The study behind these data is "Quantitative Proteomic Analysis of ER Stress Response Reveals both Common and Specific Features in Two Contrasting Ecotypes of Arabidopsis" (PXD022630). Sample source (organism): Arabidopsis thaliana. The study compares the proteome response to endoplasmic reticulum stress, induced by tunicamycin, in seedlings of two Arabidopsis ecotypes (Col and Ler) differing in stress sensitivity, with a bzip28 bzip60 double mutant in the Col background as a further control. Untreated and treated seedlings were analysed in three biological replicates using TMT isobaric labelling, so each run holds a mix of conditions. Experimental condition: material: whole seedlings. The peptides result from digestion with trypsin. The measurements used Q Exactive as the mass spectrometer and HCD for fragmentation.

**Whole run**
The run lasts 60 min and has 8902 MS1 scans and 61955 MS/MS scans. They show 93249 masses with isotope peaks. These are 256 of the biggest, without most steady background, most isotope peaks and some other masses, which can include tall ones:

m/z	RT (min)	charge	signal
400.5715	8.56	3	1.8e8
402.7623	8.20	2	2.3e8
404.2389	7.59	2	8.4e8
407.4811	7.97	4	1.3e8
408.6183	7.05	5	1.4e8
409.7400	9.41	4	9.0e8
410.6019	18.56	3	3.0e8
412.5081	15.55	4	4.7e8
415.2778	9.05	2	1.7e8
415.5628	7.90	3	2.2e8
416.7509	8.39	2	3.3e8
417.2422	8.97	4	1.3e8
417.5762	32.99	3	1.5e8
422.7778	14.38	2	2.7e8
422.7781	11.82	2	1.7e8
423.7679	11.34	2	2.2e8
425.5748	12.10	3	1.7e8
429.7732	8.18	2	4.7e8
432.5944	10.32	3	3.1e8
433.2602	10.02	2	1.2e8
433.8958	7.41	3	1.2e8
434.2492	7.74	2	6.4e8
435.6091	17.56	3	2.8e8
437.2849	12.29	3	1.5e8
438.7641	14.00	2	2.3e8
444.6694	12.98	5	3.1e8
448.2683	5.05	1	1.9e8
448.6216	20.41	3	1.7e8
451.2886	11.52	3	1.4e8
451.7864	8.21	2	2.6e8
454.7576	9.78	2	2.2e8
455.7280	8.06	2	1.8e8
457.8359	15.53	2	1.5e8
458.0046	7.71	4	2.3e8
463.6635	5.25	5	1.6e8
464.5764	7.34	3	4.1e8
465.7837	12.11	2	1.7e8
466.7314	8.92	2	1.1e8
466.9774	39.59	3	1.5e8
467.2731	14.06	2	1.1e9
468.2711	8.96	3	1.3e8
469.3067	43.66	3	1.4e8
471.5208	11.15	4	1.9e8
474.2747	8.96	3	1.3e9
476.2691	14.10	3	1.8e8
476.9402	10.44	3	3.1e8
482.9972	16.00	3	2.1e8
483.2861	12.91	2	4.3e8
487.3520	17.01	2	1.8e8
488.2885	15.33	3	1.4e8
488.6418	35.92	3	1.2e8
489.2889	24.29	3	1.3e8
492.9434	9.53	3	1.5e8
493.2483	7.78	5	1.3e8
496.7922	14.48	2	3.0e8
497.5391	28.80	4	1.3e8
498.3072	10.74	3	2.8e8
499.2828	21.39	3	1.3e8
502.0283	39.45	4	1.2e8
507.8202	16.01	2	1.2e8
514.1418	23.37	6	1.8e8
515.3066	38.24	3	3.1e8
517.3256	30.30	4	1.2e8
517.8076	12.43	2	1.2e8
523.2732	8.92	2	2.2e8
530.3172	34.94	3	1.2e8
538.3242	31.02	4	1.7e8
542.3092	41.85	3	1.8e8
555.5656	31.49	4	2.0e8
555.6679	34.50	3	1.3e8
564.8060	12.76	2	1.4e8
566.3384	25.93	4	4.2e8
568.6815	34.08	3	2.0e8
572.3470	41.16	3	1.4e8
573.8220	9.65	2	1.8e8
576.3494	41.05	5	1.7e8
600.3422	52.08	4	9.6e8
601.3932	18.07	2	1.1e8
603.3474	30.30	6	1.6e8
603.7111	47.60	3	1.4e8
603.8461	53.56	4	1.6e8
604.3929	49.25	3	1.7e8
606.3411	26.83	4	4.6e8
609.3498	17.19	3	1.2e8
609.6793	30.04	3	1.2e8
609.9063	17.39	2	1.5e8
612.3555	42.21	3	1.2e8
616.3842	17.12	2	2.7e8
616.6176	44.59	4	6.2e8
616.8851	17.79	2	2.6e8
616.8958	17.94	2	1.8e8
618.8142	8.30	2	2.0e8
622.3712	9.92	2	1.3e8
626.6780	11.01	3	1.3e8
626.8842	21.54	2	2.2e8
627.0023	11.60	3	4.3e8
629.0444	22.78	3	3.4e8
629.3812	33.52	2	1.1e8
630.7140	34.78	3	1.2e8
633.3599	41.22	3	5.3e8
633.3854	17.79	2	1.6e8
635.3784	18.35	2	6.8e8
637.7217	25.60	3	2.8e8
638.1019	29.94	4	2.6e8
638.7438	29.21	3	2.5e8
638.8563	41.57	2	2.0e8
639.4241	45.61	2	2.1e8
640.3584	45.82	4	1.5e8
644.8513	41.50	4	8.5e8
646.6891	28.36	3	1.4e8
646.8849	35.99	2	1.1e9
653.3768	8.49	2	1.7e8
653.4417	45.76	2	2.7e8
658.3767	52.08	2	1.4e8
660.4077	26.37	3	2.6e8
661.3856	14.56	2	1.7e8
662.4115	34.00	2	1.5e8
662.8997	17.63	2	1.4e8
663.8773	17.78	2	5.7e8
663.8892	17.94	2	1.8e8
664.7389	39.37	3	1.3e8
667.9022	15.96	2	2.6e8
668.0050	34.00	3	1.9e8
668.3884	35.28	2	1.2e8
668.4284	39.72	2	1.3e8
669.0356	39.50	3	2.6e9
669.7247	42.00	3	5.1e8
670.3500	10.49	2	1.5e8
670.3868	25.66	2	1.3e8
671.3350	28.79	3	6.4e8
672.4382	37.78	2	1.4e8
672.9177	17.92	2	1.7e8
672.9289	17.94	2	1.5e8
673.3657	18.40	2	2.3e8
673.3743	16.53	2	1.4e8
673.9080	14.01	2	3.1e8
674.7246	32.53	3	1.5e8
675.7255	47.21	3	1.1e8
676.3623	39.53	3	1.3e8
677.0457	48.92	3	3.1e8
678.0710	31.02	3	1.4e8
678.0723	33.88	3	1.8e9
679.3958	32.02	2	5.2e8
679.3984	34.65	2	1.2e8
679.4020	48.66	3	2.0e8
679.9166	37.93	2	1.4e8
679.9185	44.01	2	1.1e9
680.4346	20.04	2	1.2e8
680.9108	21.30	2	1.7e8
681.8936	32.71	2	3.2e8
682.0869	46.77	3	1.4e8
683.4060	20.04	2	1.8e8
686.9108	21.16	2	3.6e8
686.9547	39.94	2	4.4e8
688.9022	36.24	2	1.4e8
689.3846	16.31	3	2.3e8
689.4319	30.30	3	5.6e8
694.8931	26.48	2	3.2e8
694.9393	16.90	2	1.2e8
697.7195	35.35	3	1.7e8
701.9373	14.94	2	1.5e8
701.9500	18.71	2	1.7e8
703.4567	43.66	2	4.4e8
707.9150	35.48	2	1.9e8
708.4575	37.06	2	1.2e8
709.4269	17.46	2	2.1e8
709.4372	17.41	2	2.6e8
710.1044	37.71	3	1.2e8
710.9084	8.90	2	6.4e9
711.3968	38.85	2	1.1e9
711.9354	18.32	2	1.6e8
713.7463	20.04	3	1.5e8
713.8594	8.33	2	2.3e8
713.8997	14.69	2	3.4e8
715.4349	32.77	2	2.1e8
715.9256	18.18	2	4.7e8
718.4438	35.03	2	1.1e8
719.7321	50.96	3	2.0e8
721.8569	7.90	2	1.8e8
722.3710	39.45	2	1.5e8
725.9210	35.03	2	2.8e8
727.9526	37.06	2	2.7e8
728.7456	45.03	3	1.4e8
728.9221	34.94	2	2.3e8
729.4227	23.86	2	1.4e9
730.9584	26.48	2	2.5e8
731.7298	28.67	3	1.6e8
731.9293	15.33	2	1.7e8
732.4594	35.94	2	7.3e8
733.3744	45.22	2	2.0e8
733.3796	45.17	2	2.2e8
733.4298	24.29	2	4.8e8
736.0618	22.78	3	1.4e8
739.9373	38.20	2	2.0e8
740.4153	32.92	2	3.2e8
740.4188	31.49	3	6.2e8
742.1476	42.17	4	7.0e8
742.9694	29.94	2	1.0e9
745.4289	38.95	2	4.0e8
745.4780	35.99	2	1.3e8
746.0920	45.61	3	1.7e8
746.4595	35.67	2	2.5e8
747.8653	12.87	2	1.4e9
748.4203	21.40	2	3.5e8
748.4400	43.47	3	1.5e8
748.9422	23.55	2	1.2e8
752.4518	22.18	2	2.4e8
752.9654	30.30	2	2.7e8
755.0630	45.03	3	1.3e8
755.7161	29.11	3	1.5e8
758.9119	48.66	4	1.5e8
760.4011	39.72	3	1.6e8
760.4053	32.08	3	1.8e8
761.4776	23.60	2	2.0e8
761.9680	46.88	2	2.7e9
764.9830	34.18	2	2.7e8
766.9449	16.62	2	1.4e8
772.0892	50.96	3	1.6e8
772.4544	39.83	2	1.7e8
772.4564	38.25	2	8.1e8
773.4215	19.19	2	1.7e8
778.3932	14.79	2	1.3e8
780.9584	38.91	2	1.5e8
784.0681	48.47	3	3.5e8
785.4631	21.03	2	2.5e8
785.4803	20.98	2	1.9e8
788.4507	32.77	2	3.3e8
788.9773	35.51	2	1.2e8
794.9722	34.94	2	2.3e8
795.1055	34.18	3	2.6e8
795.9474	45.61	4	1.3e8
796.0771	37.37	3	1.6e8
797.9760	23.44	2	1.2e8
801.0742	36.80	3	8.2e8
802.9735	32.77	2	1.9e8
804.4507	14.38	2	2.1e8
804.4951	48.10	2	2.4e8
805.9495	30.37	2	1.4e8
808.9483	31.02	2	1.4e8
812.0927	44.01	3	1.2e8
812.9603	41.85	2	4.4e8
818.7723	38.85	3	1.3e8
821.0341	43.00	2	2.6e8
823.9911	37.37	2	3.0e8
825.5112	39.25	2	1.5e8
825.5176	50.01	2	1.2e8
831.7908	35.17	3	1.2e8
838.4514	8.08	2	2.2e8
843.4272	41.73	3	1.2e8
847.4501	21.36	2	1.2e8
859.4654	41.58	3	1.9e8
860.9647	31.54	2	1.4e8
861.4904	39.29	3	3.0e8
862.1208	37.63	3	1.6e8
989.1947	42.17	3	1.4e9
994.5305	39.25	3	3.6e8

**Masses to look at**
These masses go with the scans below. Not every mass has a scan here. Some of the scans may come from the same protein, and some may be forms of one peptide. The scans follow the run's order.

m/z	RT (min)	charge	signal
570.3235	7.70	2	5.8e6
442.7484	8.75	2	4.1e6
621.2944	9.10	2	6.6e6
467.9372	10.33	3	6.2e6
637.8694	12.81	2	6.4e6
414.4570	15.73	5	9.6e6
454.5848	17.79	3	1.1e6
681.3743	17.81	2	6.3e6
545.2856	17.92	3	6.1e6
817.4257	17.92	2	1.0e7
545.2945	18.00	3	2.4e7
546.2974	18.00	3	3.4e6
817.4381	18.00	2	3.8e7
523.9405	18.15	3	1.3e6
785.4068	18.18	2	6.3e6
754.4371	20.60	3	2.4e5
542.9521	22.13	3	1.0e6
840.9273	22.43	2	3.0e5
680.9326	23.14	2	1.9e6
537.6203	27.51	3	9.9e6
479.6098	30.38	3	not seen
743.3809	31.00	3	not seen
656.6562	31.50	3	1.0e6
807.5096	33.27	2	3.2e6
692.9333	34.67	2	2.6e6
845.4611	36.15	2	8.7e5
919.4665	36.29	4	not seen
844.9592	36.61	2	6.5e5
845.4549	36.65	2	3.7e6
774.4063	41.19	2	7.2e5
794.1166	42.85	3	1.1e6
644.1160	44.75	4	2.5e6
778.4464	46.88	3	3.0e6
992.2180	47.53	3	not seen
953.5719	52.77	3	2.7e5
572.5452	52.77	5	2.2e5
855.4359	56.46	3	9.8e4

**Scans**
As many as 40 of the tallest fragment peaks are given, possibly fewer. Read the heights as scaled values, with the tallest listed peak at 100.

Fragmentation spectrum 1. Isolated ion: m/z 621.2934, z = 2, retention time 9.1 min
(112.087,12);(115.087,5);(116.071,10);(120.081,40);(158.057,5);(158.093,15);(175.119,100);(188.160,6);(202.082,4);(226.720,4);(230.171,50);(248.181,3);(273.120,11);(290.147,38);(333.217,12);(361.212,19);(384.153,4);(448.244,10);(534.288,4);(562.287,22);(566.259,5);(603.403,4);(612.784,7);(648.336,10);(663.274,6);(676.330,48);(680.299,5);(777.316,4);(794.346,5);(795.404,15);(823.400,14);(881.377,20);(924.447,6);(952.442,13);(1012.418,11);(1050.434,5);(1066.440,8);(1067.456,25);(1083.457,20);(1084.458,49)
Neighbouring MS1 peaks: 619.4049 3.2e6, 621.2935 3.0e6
Peak identities: 175.119 y1, 290.147 y2, 566.259 y4, 680.299 y5, 794.346 y6, 881.377 y7, 361.212 b1, 448.244 b2, 562.287 b3, 676.330 b4, 823.400 b5, 952.442 b6, 158.093 y1-NH3, 273.120 y2-NH3, 663.274 y5-NH3, 777.316 y6-NH3, 1050.434 b7-NH3, 333.217 a1, 534.288 a3, 648.336 a4, 795.404 a5, 924.447 a6, 612.784 precursor-NH3++, 202.082 internal SN, 112.087 imm(R-NH3), 120.081 imm(F), 230.171 whole tag
Rank 1: (tmt)-MSNNFEDR (probable, 90%)
Protein: DNA-directed RNA polymerase subunit alpha (rpoA, P56762)

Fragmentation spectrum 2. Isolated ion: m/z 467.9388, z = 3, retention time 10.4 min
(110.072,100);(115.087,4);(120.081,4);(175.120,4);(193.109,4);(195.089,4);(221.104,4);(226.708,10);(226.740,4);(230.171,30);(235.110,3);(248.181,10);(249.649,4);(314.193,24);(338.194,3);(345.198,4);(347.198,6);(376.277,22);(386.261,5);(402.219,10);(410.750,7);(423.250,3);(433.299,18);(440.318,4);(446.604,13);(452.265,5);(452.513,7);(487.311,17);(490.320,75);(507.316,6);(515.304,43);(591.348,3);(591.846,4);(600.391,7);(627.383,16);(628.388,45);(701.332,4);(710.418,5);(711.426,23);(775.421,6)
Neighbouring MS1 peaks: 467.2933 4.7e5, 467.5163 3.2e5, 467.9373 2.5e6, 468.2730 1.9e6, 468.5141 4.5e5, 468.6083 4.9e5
Peak identities: -
Rank 1: none found

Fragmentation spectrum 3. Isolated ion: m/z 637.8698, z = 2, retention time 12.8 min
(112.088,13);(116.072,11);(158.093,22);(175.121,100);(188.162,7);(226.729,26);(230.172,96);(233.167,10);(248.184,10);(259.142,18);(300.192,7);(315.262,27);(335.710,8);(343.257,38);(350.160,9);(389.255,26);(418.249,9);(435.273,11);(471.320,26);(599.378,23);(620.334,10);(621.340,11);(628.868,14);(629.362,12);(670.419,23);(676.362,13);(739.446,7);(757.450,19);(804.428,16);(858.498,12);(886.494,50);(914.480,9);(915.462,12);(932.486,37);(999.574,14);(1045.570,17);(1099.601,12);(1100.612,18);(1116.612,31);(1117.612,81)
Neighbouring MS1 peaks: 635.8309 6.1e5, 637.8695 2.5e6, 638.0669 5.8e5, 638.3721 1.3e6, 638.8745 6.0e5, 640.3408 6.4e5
Peak identities: 175.121 y1, 389.255 y3, 676.362 y6, 804.428 y7, 932.486 y8, 343.257 b1, 471.320 b2, 599.378 b3, 670.419 b4, 757.450 b5, 886.494 b6, 999.574 b7, 1100.612 b8, 158.093 y1-NH3, 259.142 y2-NH3, 914.480 y8-H2O, 915.462 y8-NH3, 739.446 b5-H2O, 315.262 a1, 858.498 a6, 628.868 precursor-H2O++, 629.362 precursor-NH3++, 112.088 imm(R-NH3), 230.172 whole tag
Rank 1: (tmt)-LQQASELTR (secure, 99%)
Protein: Vacuolar-sorting protein BRO1 (BRO1, F4HXZ1)

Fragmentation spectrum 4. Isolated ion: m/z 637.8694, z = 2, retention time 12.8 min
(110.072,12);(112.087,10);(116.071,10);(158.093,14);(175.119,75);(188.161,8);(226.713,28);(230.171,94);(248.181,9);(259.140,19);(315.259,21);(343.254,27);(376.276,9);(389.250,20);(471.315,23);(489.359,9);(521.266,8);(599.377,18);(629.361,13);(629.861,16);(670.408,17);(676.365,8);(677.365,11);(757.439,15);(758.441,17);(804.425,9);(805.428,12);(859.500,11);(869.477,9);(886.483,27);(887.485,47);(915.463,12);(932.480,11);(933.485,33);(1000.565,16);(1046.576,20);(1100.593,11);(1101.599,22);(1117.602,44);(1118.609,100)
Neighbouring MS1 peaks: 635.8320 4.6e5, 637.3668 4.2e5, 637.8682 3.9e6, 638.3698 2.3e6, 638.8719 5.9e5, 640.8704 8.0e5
The same precursor as scan 3 and at about the same time. Recurring here: that scan's b4, b5, b6, y1, y3, y6, y7 and y8.
Peak identities: 175.119 y1, 389.250 y3, 676.365 y6, 804.425 y7, 932.480 y8, 343.254 b1, 471.315 b2, 599.377 b3, 670.408 b4, 757.439 b5, 886.483 b6, 158.093 y1-NH3, 259.140 y2-NH3, 915.463 y8-NH3, 315.259 a1, 629.361 precursor-NH3++, 112.087 imm(R-NH3), 230.171 whole tag, 629.861 precursor-NH3++ isotope
Rank 1: (tmt)-LQQASELTR (probable, 90%)
Protein: Vacuolar-sorting protein BRO1 (BRO1, F4HXZ1)

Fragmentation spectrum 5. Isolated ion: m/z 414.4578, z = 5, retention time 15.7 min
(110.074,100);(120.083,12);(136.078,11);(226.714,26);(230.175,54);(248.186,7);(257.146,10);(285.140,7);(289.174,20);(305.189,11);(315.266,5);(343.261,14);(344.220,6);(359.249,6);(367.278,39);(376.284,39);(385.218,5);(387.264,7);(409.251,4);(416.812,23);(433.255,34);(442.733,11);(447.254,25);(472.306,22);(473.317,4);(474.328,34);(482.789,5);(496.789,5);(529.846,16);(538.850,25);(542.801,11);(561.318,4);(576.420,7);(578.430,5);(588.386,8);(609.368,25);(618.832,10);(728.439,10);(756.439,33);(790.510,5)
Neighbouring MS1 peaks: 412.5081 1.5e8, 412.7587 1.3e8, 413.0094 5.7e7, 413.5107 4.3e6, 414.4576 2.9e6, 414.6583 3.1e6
Peak identities: 376.284 y1, 367.278 y2++, 416.812 y3++, 474.328 y4++, 538.850 y5++, 588.386 y6++, 343.261 b1, 472.306 b2, 609.368 b3, 305.189 b3++, 756.439 b4, 447.254 b5++, 496.789 b6++, 618.832 b8++, 529.846 y5-H2O++, 315.266 a1, 728.439 a4, 257.146 internal HF-CO, 285.140 internal HF, 110.074 imm(H), 120.083 imm(F), 230.175 whole tag, 473.317 b2 isotope
Rank 1: (tmt)-IEHFHVEDVK(tmt)K(tmt) (secure, 99%)
Protein: DNA-directed RNA polymerase subunit alpha (rpoA, P56762)

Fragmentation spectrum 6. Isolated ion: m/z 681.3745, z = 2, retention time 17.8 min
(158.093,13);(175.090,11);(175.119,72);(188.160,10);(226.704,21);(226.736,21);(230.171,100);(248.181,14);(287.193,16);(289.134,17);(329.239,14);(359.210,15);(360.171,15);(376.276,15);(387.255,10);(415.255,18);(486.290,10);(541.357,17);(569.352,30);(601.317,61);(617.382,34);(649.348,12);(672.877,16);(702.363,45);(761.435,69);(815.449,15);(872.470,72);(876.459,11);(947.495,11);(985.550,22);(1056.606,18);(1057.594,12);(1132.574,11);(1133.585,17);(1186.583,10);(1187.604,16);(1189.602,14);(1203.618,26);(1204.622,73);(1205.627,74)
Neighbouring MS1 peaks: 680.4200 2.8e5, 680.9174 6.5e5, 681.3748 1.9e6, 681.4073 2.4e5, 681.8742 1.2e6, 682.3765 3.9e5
Peak identities: 175.119 y1, 761.435 y7, 876.459 y8, 947.495 y9, 287.193 b1, 415.255 b2, 486.290 b3, 601.317 b4, 702.363 b5, 815.449 b6, 872.470 b7, 985.550 b8, 1056.606 b9, 158.093 y1-NH3, 289.134 y2-NH3, 360.171 y3-NH3, 387.255 a2, 230.171 whole tag, 1057.594 b9 isotope
Rank 1: (tmt)-GQADTIGIAMR (probable, 90%)
Protein: DNA-directed RNA polymerase subunit alpha (rpoA, P56762)

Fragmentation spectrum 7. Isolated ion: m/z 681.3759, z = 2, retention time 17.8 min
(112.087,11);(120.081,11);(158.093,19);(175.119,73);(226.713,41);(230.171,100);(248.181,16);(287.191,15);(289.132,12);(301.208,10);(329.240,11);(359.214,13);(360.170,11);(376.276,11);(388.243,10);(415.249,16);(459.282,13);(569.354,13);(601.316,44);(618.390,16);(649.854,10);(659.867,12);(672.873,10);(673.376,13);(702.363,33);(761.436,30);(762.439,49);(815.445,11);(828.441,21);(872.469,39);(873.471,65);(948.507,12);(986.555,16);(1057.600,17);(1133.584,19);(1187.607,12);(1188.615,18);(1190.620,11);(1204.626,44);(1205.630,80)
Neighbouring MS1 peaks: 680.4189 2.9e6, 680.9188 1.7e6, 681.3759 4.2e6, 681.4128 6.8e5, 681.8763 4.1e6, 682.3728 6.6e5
The same precursor as scan 6 and at about the same time. Recurring here: scan 6's b1, b2, b4, b5, b6, b7, y1 and y7.
Peak identities: 175.119 y1, 761.436 y7, 287.191 b1, 415.249 b2, 601.316 b4, 702.363 b5, 815.445 b6, 872.469 b7, 158.093 y1-NH3, 289.132 y2-NH3, 360.170 y3-NH3, 112.087 imm(R-NH3), 230.171 whole tag
Rank 1: (tmt)-GQADTIGIAMR (probable, 90%)
Protein: DNA-directed RNA polymerase subunit alpha (rpoA, P56762)

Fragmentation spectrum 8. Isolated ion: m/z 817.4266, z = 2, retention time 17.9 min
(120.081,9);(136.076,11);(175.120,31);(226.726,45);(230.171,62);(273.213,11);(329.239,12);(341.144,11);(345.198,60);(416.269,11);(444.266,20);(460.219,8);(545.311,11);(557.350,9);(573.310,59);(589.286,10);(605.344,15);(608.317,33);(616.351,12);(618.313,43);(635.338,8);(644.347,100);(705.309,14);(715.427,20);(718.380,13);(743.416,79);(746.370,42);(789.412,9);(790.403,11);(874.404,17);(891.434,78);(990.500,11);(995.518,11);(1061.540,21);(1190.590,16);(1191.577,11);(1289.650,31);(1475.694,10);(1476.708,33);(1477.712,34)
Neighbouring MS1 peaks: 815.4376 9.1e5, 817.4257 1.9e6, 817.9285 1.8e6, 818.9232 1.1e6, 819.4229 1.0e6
Peak identities: 175.120 y1, 608.317 y5, 891.434 y8, 990.500 y9, 1061.540 y10, 1190.590 y11, 1289.650 y12, 345.198 b1, 444.266 b2, 573.310 b3, 644.347 b4, 743.416 b5, 874.404 y8-NH3, 416.269 a2, 545.311 a3, 616.351 a4, 715.427 a5, 341.144 internal PGEG, 120.081 imm(F), 230.171 whole tag, 1191.577 y11 isotope
Rank 1: (tmt)-DVEAVPGEGFQTR (secure, 99%)
Protein: Aquaporin PIP2-1 (PIP2-1, P43286)

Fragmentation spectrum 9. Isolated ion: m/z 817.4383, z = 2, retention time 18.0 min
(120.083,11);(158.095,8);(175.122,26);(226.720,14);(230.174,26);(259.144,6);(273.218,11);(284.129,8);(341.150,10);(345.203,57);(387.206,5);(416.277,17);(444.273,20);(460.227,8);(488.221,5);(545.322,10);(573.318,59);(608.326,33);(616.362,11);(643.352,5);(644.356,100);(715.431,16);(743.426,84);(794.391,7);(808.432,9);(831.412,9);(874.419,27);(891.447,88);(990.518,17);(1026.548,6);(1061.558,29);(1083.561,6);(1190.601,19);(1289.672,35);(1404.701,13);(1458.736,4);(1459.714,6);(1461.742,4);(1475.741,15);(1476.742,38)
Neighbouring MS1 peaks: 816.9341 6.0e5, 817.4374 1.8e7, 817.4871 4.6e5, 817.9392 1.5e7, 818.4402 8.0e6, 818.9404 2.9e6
The same precursor as scan 8 and at about the same time. Shared peaks include scan 8's b5, y1, y5, y8, y9, y10, y11 and y12.
Peak identities: 175.122 y1, 608.326 y5, 794.391 y7, 891.447 y8, 990.518 y9, 1061.558 y10, 1190.601 y11, 1289.672 y12, 345.203 b1, 444.273 b2, 573.318 b3, 644.356 b4, 743.426 b5, 1026.548 b8, 1083.561 b9, 158.095 y1-NH3, 259.144 y2-NH3, 387.206 y3-NH3, 874.419 y8-NH3, 416.277 a2, 545.322 a3, 616.362 a4, 715.431 a5, 808.432 precursor-H2O++, 284.129 internal PGE, 341.150 internal PGEG, 488.221 internal PGEGF, 120.083 imm(F), 230.174 whole tag
Rank 1: (tmt)-DVEAVPGEGFQTR (secure, 99%)
Protein: Aquaporin PIP2-1 (PIP2-1, P43286)

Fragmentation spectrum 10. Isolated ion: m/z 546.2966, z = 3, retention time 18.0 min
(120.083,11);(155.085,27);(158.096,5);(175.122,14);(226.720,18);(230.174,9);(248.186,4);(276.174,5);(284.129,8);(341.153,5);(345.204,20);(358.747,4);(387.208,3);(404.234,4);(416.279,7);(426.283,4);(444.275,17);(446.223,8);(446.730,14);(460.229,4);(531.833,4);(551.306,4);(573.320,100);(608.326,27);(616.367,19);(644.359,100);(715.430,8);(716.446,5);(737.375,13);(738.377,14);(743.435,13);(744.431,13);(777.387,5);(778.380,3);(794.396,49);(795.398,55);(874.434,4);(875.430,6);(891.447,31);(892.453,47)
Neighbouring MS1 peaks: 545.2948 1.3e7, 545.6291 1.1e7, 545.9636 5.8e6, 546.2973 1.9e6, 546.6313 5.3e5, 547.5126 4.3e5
Peak identities: 175.122 y1, 276.174 y2, 404.234 y3, 551.306 y4, 608.326 y5, 737.375 y6, 794.396 y7, 891.447 y8, 446.223 y8++, 345.204 b1, 444.275 b2, 573.320 b3, 644.359 b4, 743.435 b5, 158.096 y1-NH3, 387.208 y3-NH3, 416.279 a2, 616.367 a4, 715.430 a5, 155.085 internal PG, 284.129 internal PGE, 341.153 internal PGEG, 120.083 imm(F), 230.174 whole tag, 446.730 y8++ isotope, 738.377 y6 isotope, 744.431 b5 isotope, 795.398 y7 isotope, 892.453 y8 isotope
Rank 1: (tmt)-DVEAVPGEGFQTR isolated at M+3 (secure, 99%)
Protein: Aquaporin PIP2-1 (PIP2-1, P43286)

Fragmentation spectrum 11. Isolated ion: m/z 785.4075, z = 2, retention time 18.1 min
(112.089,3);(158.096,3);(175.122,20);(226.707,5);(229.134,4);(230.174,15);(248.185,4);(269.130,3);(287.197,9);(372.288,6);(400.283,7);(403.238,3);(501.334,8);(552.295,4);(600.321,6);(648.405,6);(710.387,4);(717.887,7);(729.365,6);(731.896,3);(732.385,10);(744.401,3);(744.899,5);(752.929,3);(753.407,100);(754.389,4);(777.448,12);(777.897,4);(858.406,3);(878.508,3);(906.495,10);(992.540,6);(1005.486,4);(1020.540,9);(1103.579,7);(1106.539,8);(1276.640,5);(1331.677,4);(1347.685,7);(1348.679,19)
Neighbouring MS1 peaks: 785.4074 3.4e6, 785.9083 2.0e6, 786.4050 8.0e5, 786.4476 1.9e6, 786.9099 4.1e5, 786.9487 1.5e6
Peak identities: 175.122 y1, 403.238 y3, 287.197 b1, 400.283 b2, 501.334 b3, 648.405 b4, 777.448 b5, 906.495 b6, 1020.540 b7, 158.096 y1-NH3, 600.321 y5-CH4SO, 729.365 y6-CH4SO, 858.406 y7-CH4SO, 1005.486 y8-CH4SO, 1106.539 y9-CH4SO, 1103.579 b8-CH4SO, 1331.677 b10-CH4SO, 372.288 a2, 878.508 a6, 992.540 a7, 753.407 precursor-CH4SO++, 112.089 imm(R-NH3), 230.174 whole tag
Rank 1: (tmt)-GLTFEENM(ox)VER (secure, 99%)
Protein: Nuclear protein (At1g16080, A0A178WL48)

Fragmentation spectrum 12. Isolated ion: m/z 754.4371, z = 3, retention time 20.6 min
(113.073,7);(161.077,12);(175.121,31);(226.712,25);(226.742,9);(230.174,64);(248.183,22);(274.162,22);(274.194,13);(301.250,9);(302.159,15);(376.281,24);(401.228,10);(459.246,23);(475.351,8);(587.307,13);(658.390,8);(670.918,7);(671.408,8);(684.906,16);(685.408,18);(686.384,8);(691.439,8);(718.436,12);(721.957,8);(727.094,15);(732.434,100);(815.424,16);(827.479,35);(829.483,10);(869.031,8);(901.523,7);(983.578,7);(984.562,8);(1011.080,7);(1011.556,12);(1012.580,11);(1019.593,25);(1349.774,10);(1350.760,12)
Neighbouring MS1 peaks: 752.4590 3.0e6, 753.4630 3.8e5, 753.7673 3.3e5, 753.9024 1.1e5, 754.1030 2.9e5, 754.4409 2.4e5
Peak identities: 175.121 y1, 827.479 y8, 459.246 b2, 587.307 b3, 686.384 b4, 815.424 b5, 829.483 b11++, 1011.556 b7-CH4SO, 658.390 a4, 732.434 precursor-CH4SO+++, 230.174 whole tag
Rank 1: (tmt)-NDQVELM(ox)K(tmt)PGATVNLR isolated at M+2 (probable, 90%)
Protein: Expressed protein (At2g33845, Q8RYC3)

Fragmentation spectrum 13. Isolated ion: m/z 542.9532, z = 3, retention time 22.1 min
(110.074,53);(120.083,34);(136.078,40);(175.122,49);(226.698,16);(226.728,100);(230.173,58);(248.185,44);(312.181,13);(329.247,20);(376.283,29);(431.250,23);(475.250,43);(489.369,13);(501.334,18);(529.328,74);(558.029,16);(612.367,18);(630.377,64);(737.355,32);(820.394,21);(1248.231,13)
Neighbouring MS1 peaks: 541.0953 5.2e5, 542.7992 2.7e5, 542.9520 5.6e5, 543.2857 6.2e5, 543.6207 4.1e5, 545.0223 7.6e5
Peak identities: 175.122 y1, 312.181 y2, 475.250 y3, 737.355 y5, 329.247 b1, 529.328 b3, 630.377 b4, 820.394 y6-CH4SO, 612.367 b4-H2O, 501.334 a3, 110.074 imm(H), 120.083 imm(F), 136.078 imm(Y), 230.173 whole tag
Rank 1: (tmt)-VAETLM(ox)FDYHR (secure, 99%)
Protein: UDP-glucuronic acid decarboxylase 3 (UXS3, Q9FIE8) (or a close relative)

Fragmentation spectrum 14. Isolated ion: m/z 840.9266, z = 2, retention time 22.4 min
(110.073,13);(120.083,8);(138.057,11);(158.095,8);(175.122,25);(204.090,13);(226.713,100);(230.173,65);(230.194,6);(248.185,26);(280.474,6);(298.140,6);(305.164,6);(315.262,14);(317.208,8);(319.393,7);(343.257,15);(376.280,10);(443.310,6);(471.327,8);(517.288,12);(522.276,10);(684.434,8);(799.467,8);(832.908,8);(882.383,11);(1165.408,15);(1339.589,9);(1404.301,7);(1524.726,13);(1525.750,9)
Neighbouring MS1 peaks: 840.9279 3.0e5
Peak identities: 175.122 y1, 522.276 y4, 882.383 y7, 343.257 b1, 471.327 b2, 684.434 b4, 799.467 b5, 158.095 y1-NH3, 305.164 y2-NH3, 315.262 a1, 120.083 imm(F), 230.173 whole tag
Rank 1: (tmt)-IQNVDC(cam)AEEAFR (probable, 95%)
Protein: Pentatricopeptide repeat-containing protein At5g27270 (EMB976, O04647)

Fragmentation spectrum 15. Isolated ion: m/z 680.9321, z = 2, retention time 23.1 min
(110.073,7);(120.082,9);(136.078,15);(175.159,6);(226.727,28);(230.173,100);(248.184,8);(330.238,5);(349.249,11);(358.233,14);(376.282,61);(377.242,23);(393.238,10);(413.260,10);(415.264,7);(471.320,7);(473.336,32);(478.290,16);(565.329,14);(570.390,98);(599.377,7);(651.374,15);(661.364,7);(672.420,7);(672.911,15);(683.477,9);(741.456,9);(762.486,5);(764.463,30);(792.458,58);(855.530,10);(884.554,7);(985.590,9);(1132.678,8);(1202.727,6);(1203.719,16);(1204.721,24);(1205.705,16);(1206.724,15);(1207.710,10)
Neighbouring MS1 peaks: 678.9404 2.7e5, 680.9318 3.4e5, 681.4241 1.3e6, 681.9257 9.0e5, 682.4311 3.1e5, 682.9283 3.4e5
Peak identities: 376.282 y1, 762.486 y5, 358.233 b1, 471.320 b2, 599.377 b3, 741.456 b5, 985.590 b7, 330.238 a1, 672.420 precursor-NH3++, 230.173 whole tag
Rank 1: (tmt)-QIQAAIMK(tmt) (secure, 99%)
Protein: Vacuolar-sorting protein BRO1 (BRO1, F4HXZ1)

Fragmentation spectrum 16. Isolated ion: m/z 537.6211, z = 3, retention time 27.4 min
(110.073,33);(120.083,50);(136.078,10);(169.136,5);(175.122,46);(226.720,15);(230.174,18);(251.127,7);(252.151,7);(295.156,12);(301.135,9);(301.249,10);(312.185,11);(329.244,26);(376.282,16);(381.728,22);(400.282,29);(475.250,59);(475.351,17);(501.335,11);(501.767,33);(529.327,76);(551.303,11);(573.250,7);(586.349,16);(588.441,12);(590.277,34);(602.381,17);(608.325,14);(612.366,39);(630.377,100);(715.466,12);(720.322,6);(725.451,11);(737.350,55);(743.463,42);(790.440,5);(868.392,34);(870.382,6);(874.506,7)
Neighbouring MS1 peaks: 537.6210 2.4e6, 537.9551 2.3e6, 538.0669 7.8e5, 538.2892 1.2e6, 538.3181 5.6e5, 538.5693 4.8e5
Relative to scan 13, this peptide measures about 16.00 Da lighter. Shared peaks include that scan's b1, b3, b4, y1, y2, y3 and y5.
Peak identities: 175.122 y1, 312.185 y2, 475.250 y3, 590.277 y4, 737.350 y5, 868.392 y6, 329.244 b1, 400.282 b2, 529.327 b3, 630.377 b4, 743.463 b5, 874.506 b6, 295.156 y2-NH3, 573.250 y4-NH3, 720.322 y5-NH3, 612.366 b4-H2O, 725.451 b5-H2O, 301.249 a1, 501.335 a3, 602.381 a4, 715.466 a5, 301.135 internal YH, 110.073 imm(H), 120.083 imm(F), 136.078 imm(Y), 230.174 whole tag
Rank 1: (tmt)-VAETLMFDYHR (secure, 99%)
Protein: UDP-glucuronic acid decarboxylase 3 (UXS3, Q9FIE8) (or a close relative)

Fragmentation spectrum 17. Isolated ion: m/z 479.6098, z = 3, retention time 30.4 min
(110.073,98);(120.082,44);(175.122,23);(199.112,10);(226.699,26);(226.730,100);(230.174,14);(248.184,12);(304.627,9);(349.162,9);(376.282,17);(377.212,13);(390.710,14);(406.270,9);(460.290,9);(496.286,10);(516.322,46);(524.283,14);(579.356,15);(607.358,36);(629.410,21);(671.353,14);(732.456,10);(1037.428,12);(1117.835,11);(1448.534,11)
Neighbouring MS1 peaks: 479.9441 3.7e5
Peak identities: 175.122 y1, 516.322 y4, 629.410 y5, 377.212 b1, 524.283 b2, 671.353 b3, 460.290 b2-CH4SO, 607.358 b3-CH4SO, 496.286 a2, 110.073 imm(H), 120.082 imm(F), 230.174 whole tag
Rank 1: (tmt)-M(ox)FFHIVLER (probable, 95%)
Protein: DNA-directed RNA polymerase II subunit 7 (NRPB7, P38421)

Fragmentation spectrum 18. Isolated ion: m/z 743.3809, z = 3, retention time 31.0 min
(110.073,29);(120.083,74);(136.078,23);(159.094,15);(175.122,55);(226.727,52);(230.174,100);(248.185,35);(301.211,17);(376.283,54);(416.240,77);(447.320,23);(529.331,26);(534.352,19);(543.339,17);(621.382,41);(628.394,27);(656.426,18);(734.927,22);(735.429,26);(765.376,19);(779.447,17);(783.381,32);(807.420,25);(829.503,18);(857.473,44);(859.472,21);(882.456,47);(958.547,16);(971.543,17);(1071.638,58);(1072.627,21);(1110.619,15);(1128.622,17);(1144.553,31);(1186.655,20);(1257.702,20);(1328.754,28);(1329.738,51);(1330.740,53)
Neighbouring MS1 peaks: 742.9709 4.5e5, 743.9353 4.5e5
Peak identities: 376.283 y1, 447.320 y2, 534.352 y3, 621.382 y4, 779.447 y6, 783.381 b5, 882.456 b6, 1144.553 b8, 765.376 b5-H2O, 120.083 imm(F), 136.078 imm(Y), 230.174 whole tag
Rank 1: (tmt)-YESSSVFDFSASASSAK(tmt) (secure, 99%)
Protein: AT5g64160/MHJ24_14 (MHJ24.14, Q94C20)

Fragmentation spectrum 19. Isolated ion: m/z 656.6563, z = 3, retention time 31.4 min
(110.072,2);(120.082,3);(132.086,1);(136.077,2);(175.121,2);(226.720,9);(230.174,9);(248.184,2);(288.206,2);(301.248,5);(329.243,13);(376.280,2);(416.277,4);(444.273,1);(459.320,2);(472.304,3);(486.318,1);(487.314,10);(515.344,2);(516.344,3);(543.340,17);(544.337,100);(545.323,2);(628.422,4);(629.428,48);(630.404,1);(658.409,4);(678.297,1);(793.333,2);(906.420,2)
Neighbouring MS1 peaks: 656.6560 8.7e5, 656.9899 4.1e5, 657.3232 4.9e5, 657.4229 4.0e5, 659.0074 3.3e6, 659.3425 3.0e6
Peak identities: 175.121 y1, 288.206 y2, 678.297 y5, 793.333 y6, 906.420 y7, 329.243 b1, 444.273 b2, 545.323 b3, 658.409 b4, 301.248 a1, 416.277 a2, 230.174 whole tag
Rank 1: (tmt)-VDTLMSGEIDC(cam)DDLR (secure, 99%)
Protein: Serine decarboxylase (SDC, Q9MA74)

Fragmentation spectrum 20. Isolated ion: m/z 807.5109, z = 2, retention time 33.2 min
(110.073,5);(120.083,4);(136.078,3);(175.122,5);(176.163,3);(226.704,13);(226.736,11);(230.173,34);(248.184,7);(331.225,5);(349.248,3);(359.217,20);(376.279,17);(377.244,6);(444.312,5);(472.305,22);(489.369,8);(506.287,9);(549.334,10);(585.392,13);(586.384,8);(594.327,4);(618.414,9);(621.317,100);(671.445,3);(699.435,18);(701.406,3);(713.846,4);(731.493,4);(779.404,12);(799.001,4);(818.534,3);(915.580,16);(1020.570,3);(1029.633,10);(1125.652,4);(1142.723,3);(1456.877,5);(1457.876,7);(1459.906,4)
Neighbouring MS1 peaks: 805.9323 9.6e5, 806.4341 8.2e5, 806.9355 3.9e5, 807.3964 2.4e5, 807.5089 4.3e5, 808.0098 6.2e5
Peak identities: 376.279 y1, 489.369 y2, 618.414 y3, 731.493 y4, 818.534 y5, 915.580 y6, 1029.633 y7, 1142.723 y8, 359.217 b1, 472.305 b2, 585.392 b3, 699.435 b4, 1125.652 b8, 331.225 a1, 444.312 a2, 671.445 a4, 799.001 precursor-NH3++, 230.173 whole tag
Rank 1: (tmt)-ELINPSIEIK(tmt) (secure, 99%)
Protein: UDP-glucuronic acid decarboxylase 3 (UXS3, Q9FIE8) (or a close relative)

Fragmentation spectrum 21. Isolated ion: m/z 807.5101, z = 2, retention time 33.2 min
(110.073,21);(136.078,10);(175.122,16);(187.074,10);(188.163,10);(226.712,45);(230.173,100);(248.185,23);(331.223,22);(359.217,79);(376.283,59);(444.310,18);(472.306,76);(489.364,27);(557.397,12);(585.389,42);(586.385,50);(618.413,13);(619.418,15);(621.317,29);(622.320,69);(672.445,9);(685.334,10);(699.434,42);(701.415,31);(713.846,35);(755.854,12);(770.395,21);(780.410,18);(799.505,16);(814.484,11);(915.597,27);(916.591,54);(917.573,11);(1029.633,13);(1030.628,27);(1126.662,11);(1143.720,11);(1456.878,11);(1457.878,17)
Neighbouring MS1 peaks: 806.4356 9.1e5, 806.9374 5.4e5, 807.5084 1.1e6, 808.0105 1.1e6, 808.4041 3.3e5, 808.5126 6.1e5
Same precursor as scan 20 and at about the same time. The peaks in common include that scan's b2, b3, b4, y1, y2, y3, y6 and y7.
Peak identities: 376.283 y1, 489.364 y2, 618.413 y3, 915.597 y6, 1029.633 y7, 359.217 b1, 472.306 b2, 585.389 b3, 699.434 b4, 331.223 a1, 444.310 a2, 557.397 a3, 230.173 whole tag
Rank 1: (tmt)-ELINPSIEIK(tmt) (secure, 99%)
Protein: UDP-glucuronic acid decarboxylase 3 (UXS3, Q9FIE8) (or a close relative)

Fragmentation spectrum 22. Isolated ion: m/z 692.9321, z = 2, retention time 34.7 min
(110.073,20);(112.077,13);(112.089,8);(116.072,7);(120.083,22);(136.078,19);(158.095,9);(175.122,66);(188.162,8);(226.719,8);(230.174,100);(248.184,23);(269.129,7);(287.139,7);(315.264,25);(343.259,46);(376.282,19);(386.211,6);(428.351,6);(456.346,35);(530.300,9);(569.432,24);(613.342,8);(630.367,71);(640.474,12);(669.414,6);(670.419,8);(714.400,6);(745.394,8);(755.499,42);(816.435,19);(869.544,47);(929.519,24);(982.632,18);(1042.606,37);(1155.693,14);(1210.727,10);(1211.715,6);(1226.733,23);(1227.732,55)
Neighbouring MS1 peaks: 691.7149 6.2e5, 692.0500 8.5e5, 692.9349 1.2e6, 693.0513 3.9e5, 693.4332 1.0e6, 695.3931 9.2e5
Peak identities: 175.122 y1, 630.367 y5, 745.394 y6, 816.435 y7, 929.519 y8, 1042.606 y9, 343.259 b1, 456.346 b2, 569.432 b3, 640.474 b4, 755.499 b5, 869.544 b6, 982.632 b7, 158.095 y1-NH3, 287.139 y2-NH3, 386.211 y3-NH3, 613.342 y5-NH3, 315.264 a1, 428.351 a2, 112.089 imm(R-NH3), 230.174 whole tag
Rank 1: (tmt)-LLIADNLVER (secure, 99%)
Protein: Uncharacterized protein F13G24.110 (F13G24.110, Q9SD93)

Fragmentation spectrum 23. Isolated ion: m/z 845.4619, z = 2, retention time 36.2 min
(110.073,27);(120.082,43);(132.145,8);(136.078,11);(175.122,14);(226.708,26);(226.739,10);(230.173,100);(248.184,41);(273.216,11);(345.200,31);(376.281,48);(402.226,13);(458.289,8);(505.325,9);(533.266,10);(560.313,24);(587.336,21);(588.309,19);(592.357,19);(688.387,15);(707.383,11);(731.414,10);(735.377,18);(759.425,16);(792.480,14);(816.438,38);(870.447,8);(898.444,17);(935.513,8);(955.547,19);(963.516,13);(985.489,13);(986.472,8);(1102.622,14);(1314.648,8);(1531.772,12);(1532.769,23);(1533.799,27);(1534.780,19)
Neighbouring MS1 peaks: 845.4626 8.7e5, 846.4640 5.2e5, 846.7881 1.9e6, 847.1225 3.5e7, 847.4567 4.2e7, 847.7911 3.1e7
Peak identities: 376.281 y1, 505.325 y2, 592.357 y3, 792.480 y5, 955.547 y6, 1102.622 y7, 345.200 b1, 402.226 b2, 588.309 b3, 735.377 b4, 898.444 b5, 985.489 b6, 1314.648 b9, 560.313 a3, 707.383 a4, 870.447 a5, 120.082 imm(F), 136.078 imm(Y), 230.173 whole tag
Rank 1: (tmt)-N(deam)GWFYSLSEK(tmt) (secure, 99%)
Protein: Nuclear protein (At1g16080, A0A178WL48)

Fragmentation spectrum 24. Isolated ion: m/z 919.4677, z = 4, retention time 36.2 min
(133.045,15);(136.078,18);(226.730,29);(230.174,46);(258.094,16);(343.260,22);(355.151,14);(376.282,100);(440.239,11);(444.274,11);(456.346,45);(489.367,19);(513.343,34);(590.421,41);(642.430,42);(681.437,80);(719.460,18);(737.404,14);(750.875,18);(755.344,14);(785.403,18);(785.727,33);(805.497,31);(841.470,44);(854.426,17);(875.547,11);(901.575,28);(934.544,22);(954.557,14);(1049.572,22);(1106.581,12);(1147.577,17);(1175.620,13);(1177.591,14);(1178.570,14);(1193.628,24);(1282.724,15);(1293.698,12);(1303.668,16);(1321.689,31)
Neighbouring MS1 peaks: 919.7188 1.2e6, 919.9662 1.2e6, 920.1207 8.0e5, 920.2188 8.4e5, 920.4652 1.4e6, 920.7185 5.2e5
Peak identities: 376.282 y1, 513.343 y2, 681.437 y4, 841.470 y5, 954.557 y6, 750.875 y11++, 1177.591 y19++, 785.403 y19+++, 343.260 b1, 456.346 b2, 642.430 b3, 805.497 b4, 934.544 b5, 1049.572 b6, 1106.581 b7, 1193.628 b8, 1321.689 b9, 1175.620 b8-H2O, 1303.668 b9-H2O, 1293.698 a9, 258.094 internal PC(cam), 355.151 internal PPC(cam), 133.045 imm(C(cam)), 136.078 imm(Y), 230.174 whole tag, 785.727 y19+++ isotope
Rank 1: (tmt)-LIWYEDGSQPPC(cam)LASEVGTNNC(cam)IC(cam)PAHK(tmt) (secure, 99%)
Protein: Serine decarboxylase (SDC, Q9MA74)

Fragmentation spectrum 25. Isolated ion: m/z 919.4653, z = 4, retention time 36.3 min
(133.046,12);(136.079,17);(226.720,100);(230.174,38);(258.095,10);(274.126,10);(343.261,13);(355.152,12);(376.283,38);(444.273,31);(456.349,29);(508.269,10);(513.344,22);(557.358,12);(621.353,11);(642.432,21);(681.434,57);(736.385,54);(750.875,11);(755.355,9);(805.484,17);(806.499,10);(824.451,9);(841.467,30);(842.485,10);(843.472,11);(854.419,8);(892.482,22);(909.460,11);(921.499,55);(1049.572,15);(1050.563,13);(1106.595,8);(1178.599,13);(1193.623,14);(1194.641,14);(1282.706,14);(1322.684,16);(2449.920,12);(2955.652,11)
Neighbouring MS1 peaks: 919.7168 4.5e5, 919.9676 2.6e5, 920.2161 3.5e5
The same precursor as scan 24 and at about the same time. The peaks in common include that scan's b6, b7, b8, y1, y2, y4, y5 and y11++.
Peak identities: 376.283 y1, 513.344 y2, 681.434 y4, 841.467 y5, 750.875 y11++, 343.261 b1, 456.349 b2, 642.432 b3, 805.484 b4, 1049.572 b6, 1106.595 b7, 1193.623 b8, 824.451 y5-NH3, 355.152 internal PPC(cam), 133.046 imm(C(cam)), 136.079 imm(Y), 230.174 whole tag, 806.499 b4 isotope, 1050.563 b6 isotope, 1194.641 b8 isotope
Rank 1: (tmt)-LIWYEDGSQPPC(cam)LASEVGTNNC(cam)IC(cam)PAHK(tmt) (probable, 90%)
Protein: Serine decarboxylase (SDC, Q9MA74)

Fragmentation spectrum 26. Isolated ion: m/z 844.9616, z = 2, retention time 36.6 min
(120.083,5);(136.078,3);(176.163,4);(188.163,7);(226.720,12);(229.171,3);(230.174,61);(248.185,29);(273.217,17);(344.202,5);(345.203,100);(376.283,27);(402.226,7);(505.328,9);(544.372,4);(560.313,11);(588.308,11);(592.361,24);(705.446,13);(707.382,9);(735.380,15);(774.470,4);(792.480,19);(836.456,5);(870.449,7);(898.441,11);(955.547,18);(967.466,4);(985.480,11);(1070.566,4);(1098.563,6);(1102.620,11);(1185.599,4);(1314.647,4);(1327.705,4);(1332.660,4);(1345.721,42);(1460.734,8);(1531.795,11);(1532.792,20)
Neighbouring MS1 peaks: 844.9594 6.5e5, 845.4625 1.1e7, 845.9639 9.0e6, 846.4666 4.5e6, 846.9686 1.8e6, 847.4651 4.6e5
Compared with scan 23, this peptide measures about 1.00 Da lighter. Recurring here: scan 23's y1, y2, y3, y5, y6 and y7.
Peak identities: 376.283 y1, 505.328 y2, 592.361 y3, 705.446 y4, 792.480 y5, 955.547 y6, 1102.620 y7, 1345.721 y9, 774.470 y5-H2O, 1327.705 y9-H2O, 967.466 b6-NH3, 836.456 precursor-NH3++, 120.083 imm(F), 136.078 imm(Y), 230.174 whole tag
Rank 1: (tmt)-NGWFYSLSEK(tmt) (secure, 99%)
Protein: Nuclear protein (At1g16080, A0A178WL48)

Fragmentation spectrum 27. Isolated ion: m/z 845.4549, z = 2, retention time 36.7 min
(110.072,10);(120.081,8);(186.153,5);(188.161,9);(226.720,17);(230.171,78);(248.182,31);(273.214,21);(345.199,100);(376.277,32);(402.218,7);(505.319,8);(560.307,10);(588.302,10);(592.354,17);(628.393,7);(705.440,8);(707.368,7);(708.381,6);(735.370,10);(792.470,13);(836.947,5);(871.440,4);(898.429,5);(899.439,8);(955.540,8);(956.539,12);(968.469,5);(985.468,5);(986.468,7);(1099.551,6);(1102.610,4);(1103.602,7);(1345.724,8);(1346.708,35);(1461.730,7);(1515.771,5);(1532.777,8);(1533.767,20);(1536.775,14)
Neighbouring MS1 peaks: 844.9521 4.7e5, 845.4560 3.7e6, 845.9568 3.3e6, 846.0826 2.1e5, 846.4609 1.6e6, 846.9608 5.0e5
The same precursor as scan 23 and at about the same time. Shared peaks include that scan's b5, b6, y1, y2, y3, y5, y6 and y7.
Peak identities: 376.277 y1, 505.319 y2, 592.354 y3, 705.440 y4, 792.470 y5, 955.540 y6, 1102.610 y7, 345.199 b1, 402.218 b2, 588.302 b3, 735.370 b4, 898.429 b5, 985.468 b6, 560.307 a3, 707.368 a4, 836.947 precursor-NH3++, 120.081 imm(F), 230.171 whole tag, 708.381 a4 isotope
Rank 1: (tmt)-N(deam)GWFYSLSEK(tmt) (secure, 99%)
Protein: Nuclear protein (At1g16080, A0A178WL48)

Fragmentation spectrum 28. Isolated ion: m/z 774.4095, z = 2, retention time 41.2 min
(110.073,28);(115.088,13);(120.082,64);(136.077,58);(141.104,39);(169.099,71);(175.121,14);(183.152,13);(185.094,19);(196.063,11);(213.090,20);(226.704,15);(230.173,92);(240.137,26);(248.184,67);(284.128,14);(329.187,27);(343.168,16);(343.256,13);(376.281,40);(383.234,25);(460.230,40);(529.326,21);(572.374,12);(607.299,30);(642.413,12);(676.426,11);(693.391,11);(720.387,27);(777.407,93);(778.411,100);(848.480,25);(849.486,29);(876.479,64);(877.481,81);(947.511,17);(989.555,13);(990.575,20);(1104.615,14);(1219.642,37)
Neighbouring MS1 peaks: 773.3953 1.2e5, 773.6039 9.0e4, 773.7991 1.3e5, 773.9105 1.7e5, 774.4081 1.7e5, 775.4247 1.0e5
Peak identities: 329.187 y4, 460.230 b2, 607.299 b3, 720.387 b4, 777.407 b5, 876.479 b6, 989.555 b7, 1219.642 b9, 848.480 a6, 240.137 internal PAA, 284.128 internal DPA, 120.082 imm(F), 230.173 whole tag
Rank 1: (tmt)-DDFLGVIN(deam)DPAAA (secure, 98%)
Protein: DNA-directed RNA polymerase II subunit 7 (NRPB7, P38421)

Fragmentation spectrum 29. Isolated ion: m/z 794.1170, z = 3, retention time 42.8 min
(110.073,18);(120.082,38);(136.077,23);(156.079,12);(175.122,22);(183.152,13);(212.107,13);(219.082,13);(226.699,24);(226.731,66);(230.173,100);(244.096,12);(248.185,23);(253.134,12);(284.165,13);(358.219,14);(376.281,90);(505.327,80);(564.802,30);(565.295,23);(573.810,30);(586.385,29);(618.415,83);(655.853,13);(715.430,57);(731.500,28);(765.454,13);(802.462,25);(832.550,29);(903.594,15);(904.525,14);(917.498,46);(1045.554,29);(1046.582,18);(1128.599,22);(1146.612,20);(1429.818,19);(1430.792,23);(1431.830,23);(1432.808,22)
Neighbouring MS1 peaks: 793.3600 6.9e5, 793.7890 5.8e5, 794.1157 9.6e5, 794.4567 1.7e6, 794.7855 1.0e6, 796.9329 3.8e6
Peak identities: 376.281 y1, 505.327 y2, 618.415 y3, 731.500 y4, 832.550 y5, 903.594 y6, 586.385 b4, 715.430 b5, 802.462 b6, 917.498 b7, 1045.554 b8, 1146.612 b9, 1128.599 b9-H2O, 219.082 internal SM, 244.096 internal DQ, 230.173 whole tag
Rank 1: (tmt)-VGSLESDQTLSMATLIEK(tmt) (secure, 99%)
Protein: Serine decarboxylase (SDC, Q9MA74)

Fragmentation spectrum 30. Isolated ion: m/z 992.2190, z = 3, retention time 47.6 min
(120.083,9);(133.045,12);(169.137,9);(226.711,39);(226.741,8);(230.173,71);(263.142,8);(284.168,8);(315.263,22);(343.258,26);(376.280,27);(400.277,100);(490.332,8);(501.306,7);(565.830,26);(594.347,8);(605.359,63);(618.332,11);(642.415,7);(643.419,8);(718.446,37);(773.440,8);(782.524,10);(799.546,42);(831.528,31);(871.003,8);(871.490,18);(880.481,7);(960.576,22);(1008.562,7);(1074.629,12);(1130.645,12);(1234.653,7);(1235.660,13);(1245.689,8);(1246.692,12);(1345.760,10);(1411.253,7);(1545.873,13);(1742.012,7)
Peak identities: 376.280 y1, 799.546 y5, 400.277 y5++, 501.306 y7++, 1130.645 y8, 565.830 y8++, 1245.689 y9, 871.003 y14++, 343.258 b1, 490.332 b2, 605.359 b3, 718.446 b4, 831.528 b5, 960.576 b6, 1074.629 b7, 1234.653 b8, 782.524 y5-NH3, 315.263 a1, 284.168 internal PVS, 120.083 imm(F), 133.045 imm(C(cam)), 230.173 whole tag
Rank 1: (tmt)-IFDLIENC(cam)PVSLVDESDGPIRK(tmt) (secure, 99%)
Protein: tRNA (guanine-N(7)-)-methyltransferase non-catalytic subunit (AT9943_LOCUS192, A0A7G2DN46)

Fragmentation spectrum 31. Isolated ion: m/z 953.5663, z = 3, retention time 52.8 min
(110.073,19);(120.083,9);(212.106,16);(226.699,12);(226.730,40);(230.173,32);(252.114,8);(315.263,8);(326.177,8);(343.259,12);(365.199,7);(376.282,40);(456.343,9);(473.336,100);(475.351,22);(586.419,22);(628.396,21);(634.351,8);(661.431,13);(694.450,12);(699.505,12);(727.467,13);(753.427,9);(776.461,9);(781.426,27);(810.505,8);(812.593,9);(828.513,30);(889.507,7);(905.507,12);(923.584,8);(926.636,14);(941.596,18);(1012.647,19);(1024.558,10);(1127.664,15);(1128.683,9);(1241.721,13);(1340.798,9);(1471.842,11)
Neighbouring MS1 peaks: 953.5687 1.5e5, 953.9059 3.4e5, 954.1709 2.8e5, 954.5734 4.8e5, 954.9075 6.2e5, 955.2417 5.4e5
Peak identities: 376.282 y1, 473.336 y2, 586.419 y3, 699.505 y4, 812.593 y5, 926.636 y6, 694.450 y10++, 343.259 b1, 456.343 b2, 628.396 b4, 727.467 b5, 828.513 b6, 941.596 b7, 1012.647 b8, 1127.664 b9, 1241.721 b11, 1340.798 b12, 1471.842 b13, 810.505 b6-H2O, 923.584 b7-H2O, 315.263 a1, 212.106 internal PN, 252.114 internal HN, 365.199 internal NIH, 110.073 imm(H), 230.173 whole tag, 1128.683 b9 isotope
Rank 1: (tmt)-LLGDVTIAN(deam)GGVMPNIHNLLLPK(tmt) (secure, 98%)
Protein: Probable histone H2A.3 (At4g27230, O81826) (or a close relative)

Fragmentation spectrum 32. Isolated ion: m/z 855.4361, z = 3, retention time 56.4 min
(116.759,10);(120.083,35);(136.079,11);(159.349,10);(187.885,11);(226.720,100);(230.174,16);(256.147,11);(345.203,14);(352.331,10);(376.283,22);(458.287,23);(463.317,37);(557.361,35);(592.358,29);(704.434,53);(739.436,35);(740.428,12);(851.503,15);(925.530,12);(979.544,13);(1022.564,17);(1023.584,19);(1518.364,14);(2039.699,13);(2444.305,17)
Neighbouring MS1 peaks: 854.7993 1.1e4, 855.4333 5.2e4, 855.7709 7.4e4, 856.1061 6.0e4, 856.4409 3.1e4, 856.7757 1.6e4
Peak identities: 376.283 y1, 463.317 y2, 592.358 y3, 739.436 y4, 925.530 y5, 1022.564 y6, 345.203 b1, 458.287 b2, 557.361 b3, 704.434 b4, 851.503 b5, 979.544 b6, 120.083 imm(F), 230.174 whole tag, 740.428 y4 isotope, 1023.584 y6 isotope
Rank 1: (tmt)-DLVFFQN(deam)GMMEPWFESK(tmt) (probable, 85%)
Protein: Nuclear protein (At1g16080, A0A178WL48)

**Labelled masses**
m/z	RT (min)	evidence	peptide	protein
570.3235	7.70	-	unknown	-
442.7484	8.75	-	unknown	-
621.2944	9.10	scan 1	(tmt)-MSNNFEDR	rpoA
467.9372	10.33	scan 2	unknown	-
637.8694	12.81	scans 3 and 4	(tmt)-LQQASELTR	BRO1
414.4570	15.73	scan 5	(tmt)-IEHFHVEDVK(tmt)K(tmt)	rpoA
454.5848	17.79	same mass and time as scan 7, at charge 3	(tmt)-GQADTIGIAMR	rpoA
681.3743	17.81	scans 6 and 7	(tmt)-GQADTIGIAMR	rpoA
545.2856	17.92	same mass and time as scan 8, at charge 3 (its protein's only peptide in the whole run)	(tmt)-DVEAVPGEGFQTR	PIP2-1 (rests on one peptide)
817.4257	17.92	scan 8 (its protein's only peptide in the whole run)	(tmt)-DVEAVPGEGFQTR	PIP2-1 (rests on one peptide)
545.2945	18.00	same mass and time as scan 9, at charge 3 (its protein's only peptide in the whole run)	(tmt)-DVEAVPGEGFQTR	PIP2-1 (rests on one peptide)
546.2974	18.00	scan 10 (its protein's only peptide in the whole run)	(tmt)-DVEAVPGEGFQTR isolated at M+3	PIP2-1 (rests on one peptide)
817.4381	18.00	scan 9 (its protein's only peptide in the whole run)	(tmt)-DVEAVPGEGFQTR	PIP2-1 (rests on one peptide)
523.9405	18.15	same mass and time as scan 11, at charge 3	(tmt)-GLTFEENM(ox)VER	Nuclear protein (A0A178WL48)
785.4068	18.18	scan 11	(tmt)-GLTFEENM(ox)VER	Nuclear protein (A0A178WL48)
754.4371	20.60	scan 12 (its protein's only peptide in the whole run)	(tmt)-NDQVELM(ox)K(tmt)PGATVNLR isolated at M+2	Expressed protein (Q8RYC3) (rests on one peptide)
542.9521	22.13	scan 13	(tmt)-VAETLM(ox)FDYHR	UXS3 (or a close relative)
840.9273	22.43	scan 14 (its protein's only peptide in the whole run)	(tmt)-IQNVDC(cam)AEEAFR	EMB976 (rests on one peptide)
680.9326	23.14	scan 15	(tmt)-QIQAAIMK(tmt)	BRO1
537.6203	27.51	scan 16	(tmt)-VAETLMFDYHR	UXS3 (or a close relative)
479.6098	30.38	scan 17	(tmt)-M(ox)FFHIVLER	NRPB7
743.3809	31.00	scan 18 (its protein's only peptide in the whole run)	(tmt)-YESSSVFDFSASASSAK(tmt)	MHJ24.14 (rests on one peptide)
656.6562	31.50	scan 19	(tmt)-VDTLMSGEIDC(cam)DDLR	SDC
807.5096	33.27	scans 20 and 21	(tmt)-ELINPSIEIK(tmt)	UXS3 (or a close relative)
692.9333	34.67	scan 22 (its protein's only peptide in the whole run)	(tmt)-LLIADNLVER	F13G24.110 (rests on one peptide)
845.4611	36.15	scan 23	(tmt)-N(deam)GWFYSLSEK(tmt)	Nuclear protein (A0A178WL48)
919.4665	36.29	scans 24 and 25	(tmt)-LIWYEDGSQPPC(cam)LASEVGTNNC(cam)IC(cam)PAHK(tmt)	SDC
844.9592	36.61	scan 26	(tmt)-NGWFYSLSEK(tmt)	Nuclear protein (A0A178WL48)
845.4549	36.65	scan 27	(tmt)-N(deam)GWFYSLSEK(tmt)	Nuclear protein (A0A178WL48)
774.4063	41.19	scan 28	(tmt)-DDFLGVIN(deam)DPAAA	NRPB7
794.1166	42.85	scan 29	(tmt)-VGSLESDQTLSMATLIEK(tmt)	SDC
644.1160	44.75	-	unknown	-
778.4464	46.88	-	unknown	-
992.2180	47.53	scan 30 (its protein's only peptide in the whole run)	(tmt)-IFDLIENC(cam)PVSLVDESDGPIRK(tmt)	tRNA (guanine-N(7)-)-methyltransferase non-catalytic subunit (A0A7G2DN46) (rests on one peptide)
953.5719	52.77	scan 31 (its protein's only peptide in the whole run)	(tmt)-LLGDVTIAN(deam)GGVMPNIHNLLLPK(tmt)	At4g27230 (or a close relative) (rests on one peptide)
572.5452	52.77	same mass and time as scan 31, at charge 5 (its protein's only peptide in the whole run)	(tmt)-LLGDVTIAN(deam)GGVMPNIHNLLLPK(tmt)	At4g27230 (or a close relative) (rests on one peptide)
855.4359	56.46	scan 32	(tmt)-DLVFFQN(deam)GMMEPWFESK(tmt)	Nuclear protein (A0A178WL48)

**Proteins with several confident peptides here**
- Scans 1, 5, 6 and 7: 3 peptides of DNA-directed RNA polymerase subunit alpha (rpoA, P56762). These scans cover residues 40-50, 161-168 and 311-321 of its 329 residues.
- Scans 3, 4 and 15: 2 peptides of Vacuolar-sorting protein BRO1 (BRO1, F4HXZ1). These scans cover residues 396-404 and 664-671 of its 846 residues.
- Scans 11, 23, 26, 27 and 32: 3 peptides of Nuclear protein (At1g16080, A0A178WL48). These scans cover residues 117-133, 249-259 and 281-290 of its 313 residues.
- Scans 13, 16, 20 and 21: 2 peptides of UDP-glucuronic acid decarboxylase 3 (UXS3, Q9FIE8). These scans cover residues 179-189 and 282-291 of its 342 residues. Each could also come from a close relative.
- Scans 17 and 28: 2 peptides of DNA-directed RNA polymerase II subunit 7 (NRPB7, P38421). These scans cover residues 1-9 and 164-176 of its 176 residues.
- Scans 19, 24, 25 and 29: 3 peptides of Serine decarboxylase (SDC, Q9MA74). These scans cover residues 2-19, 218-232 and 455-482 of its 482 residues.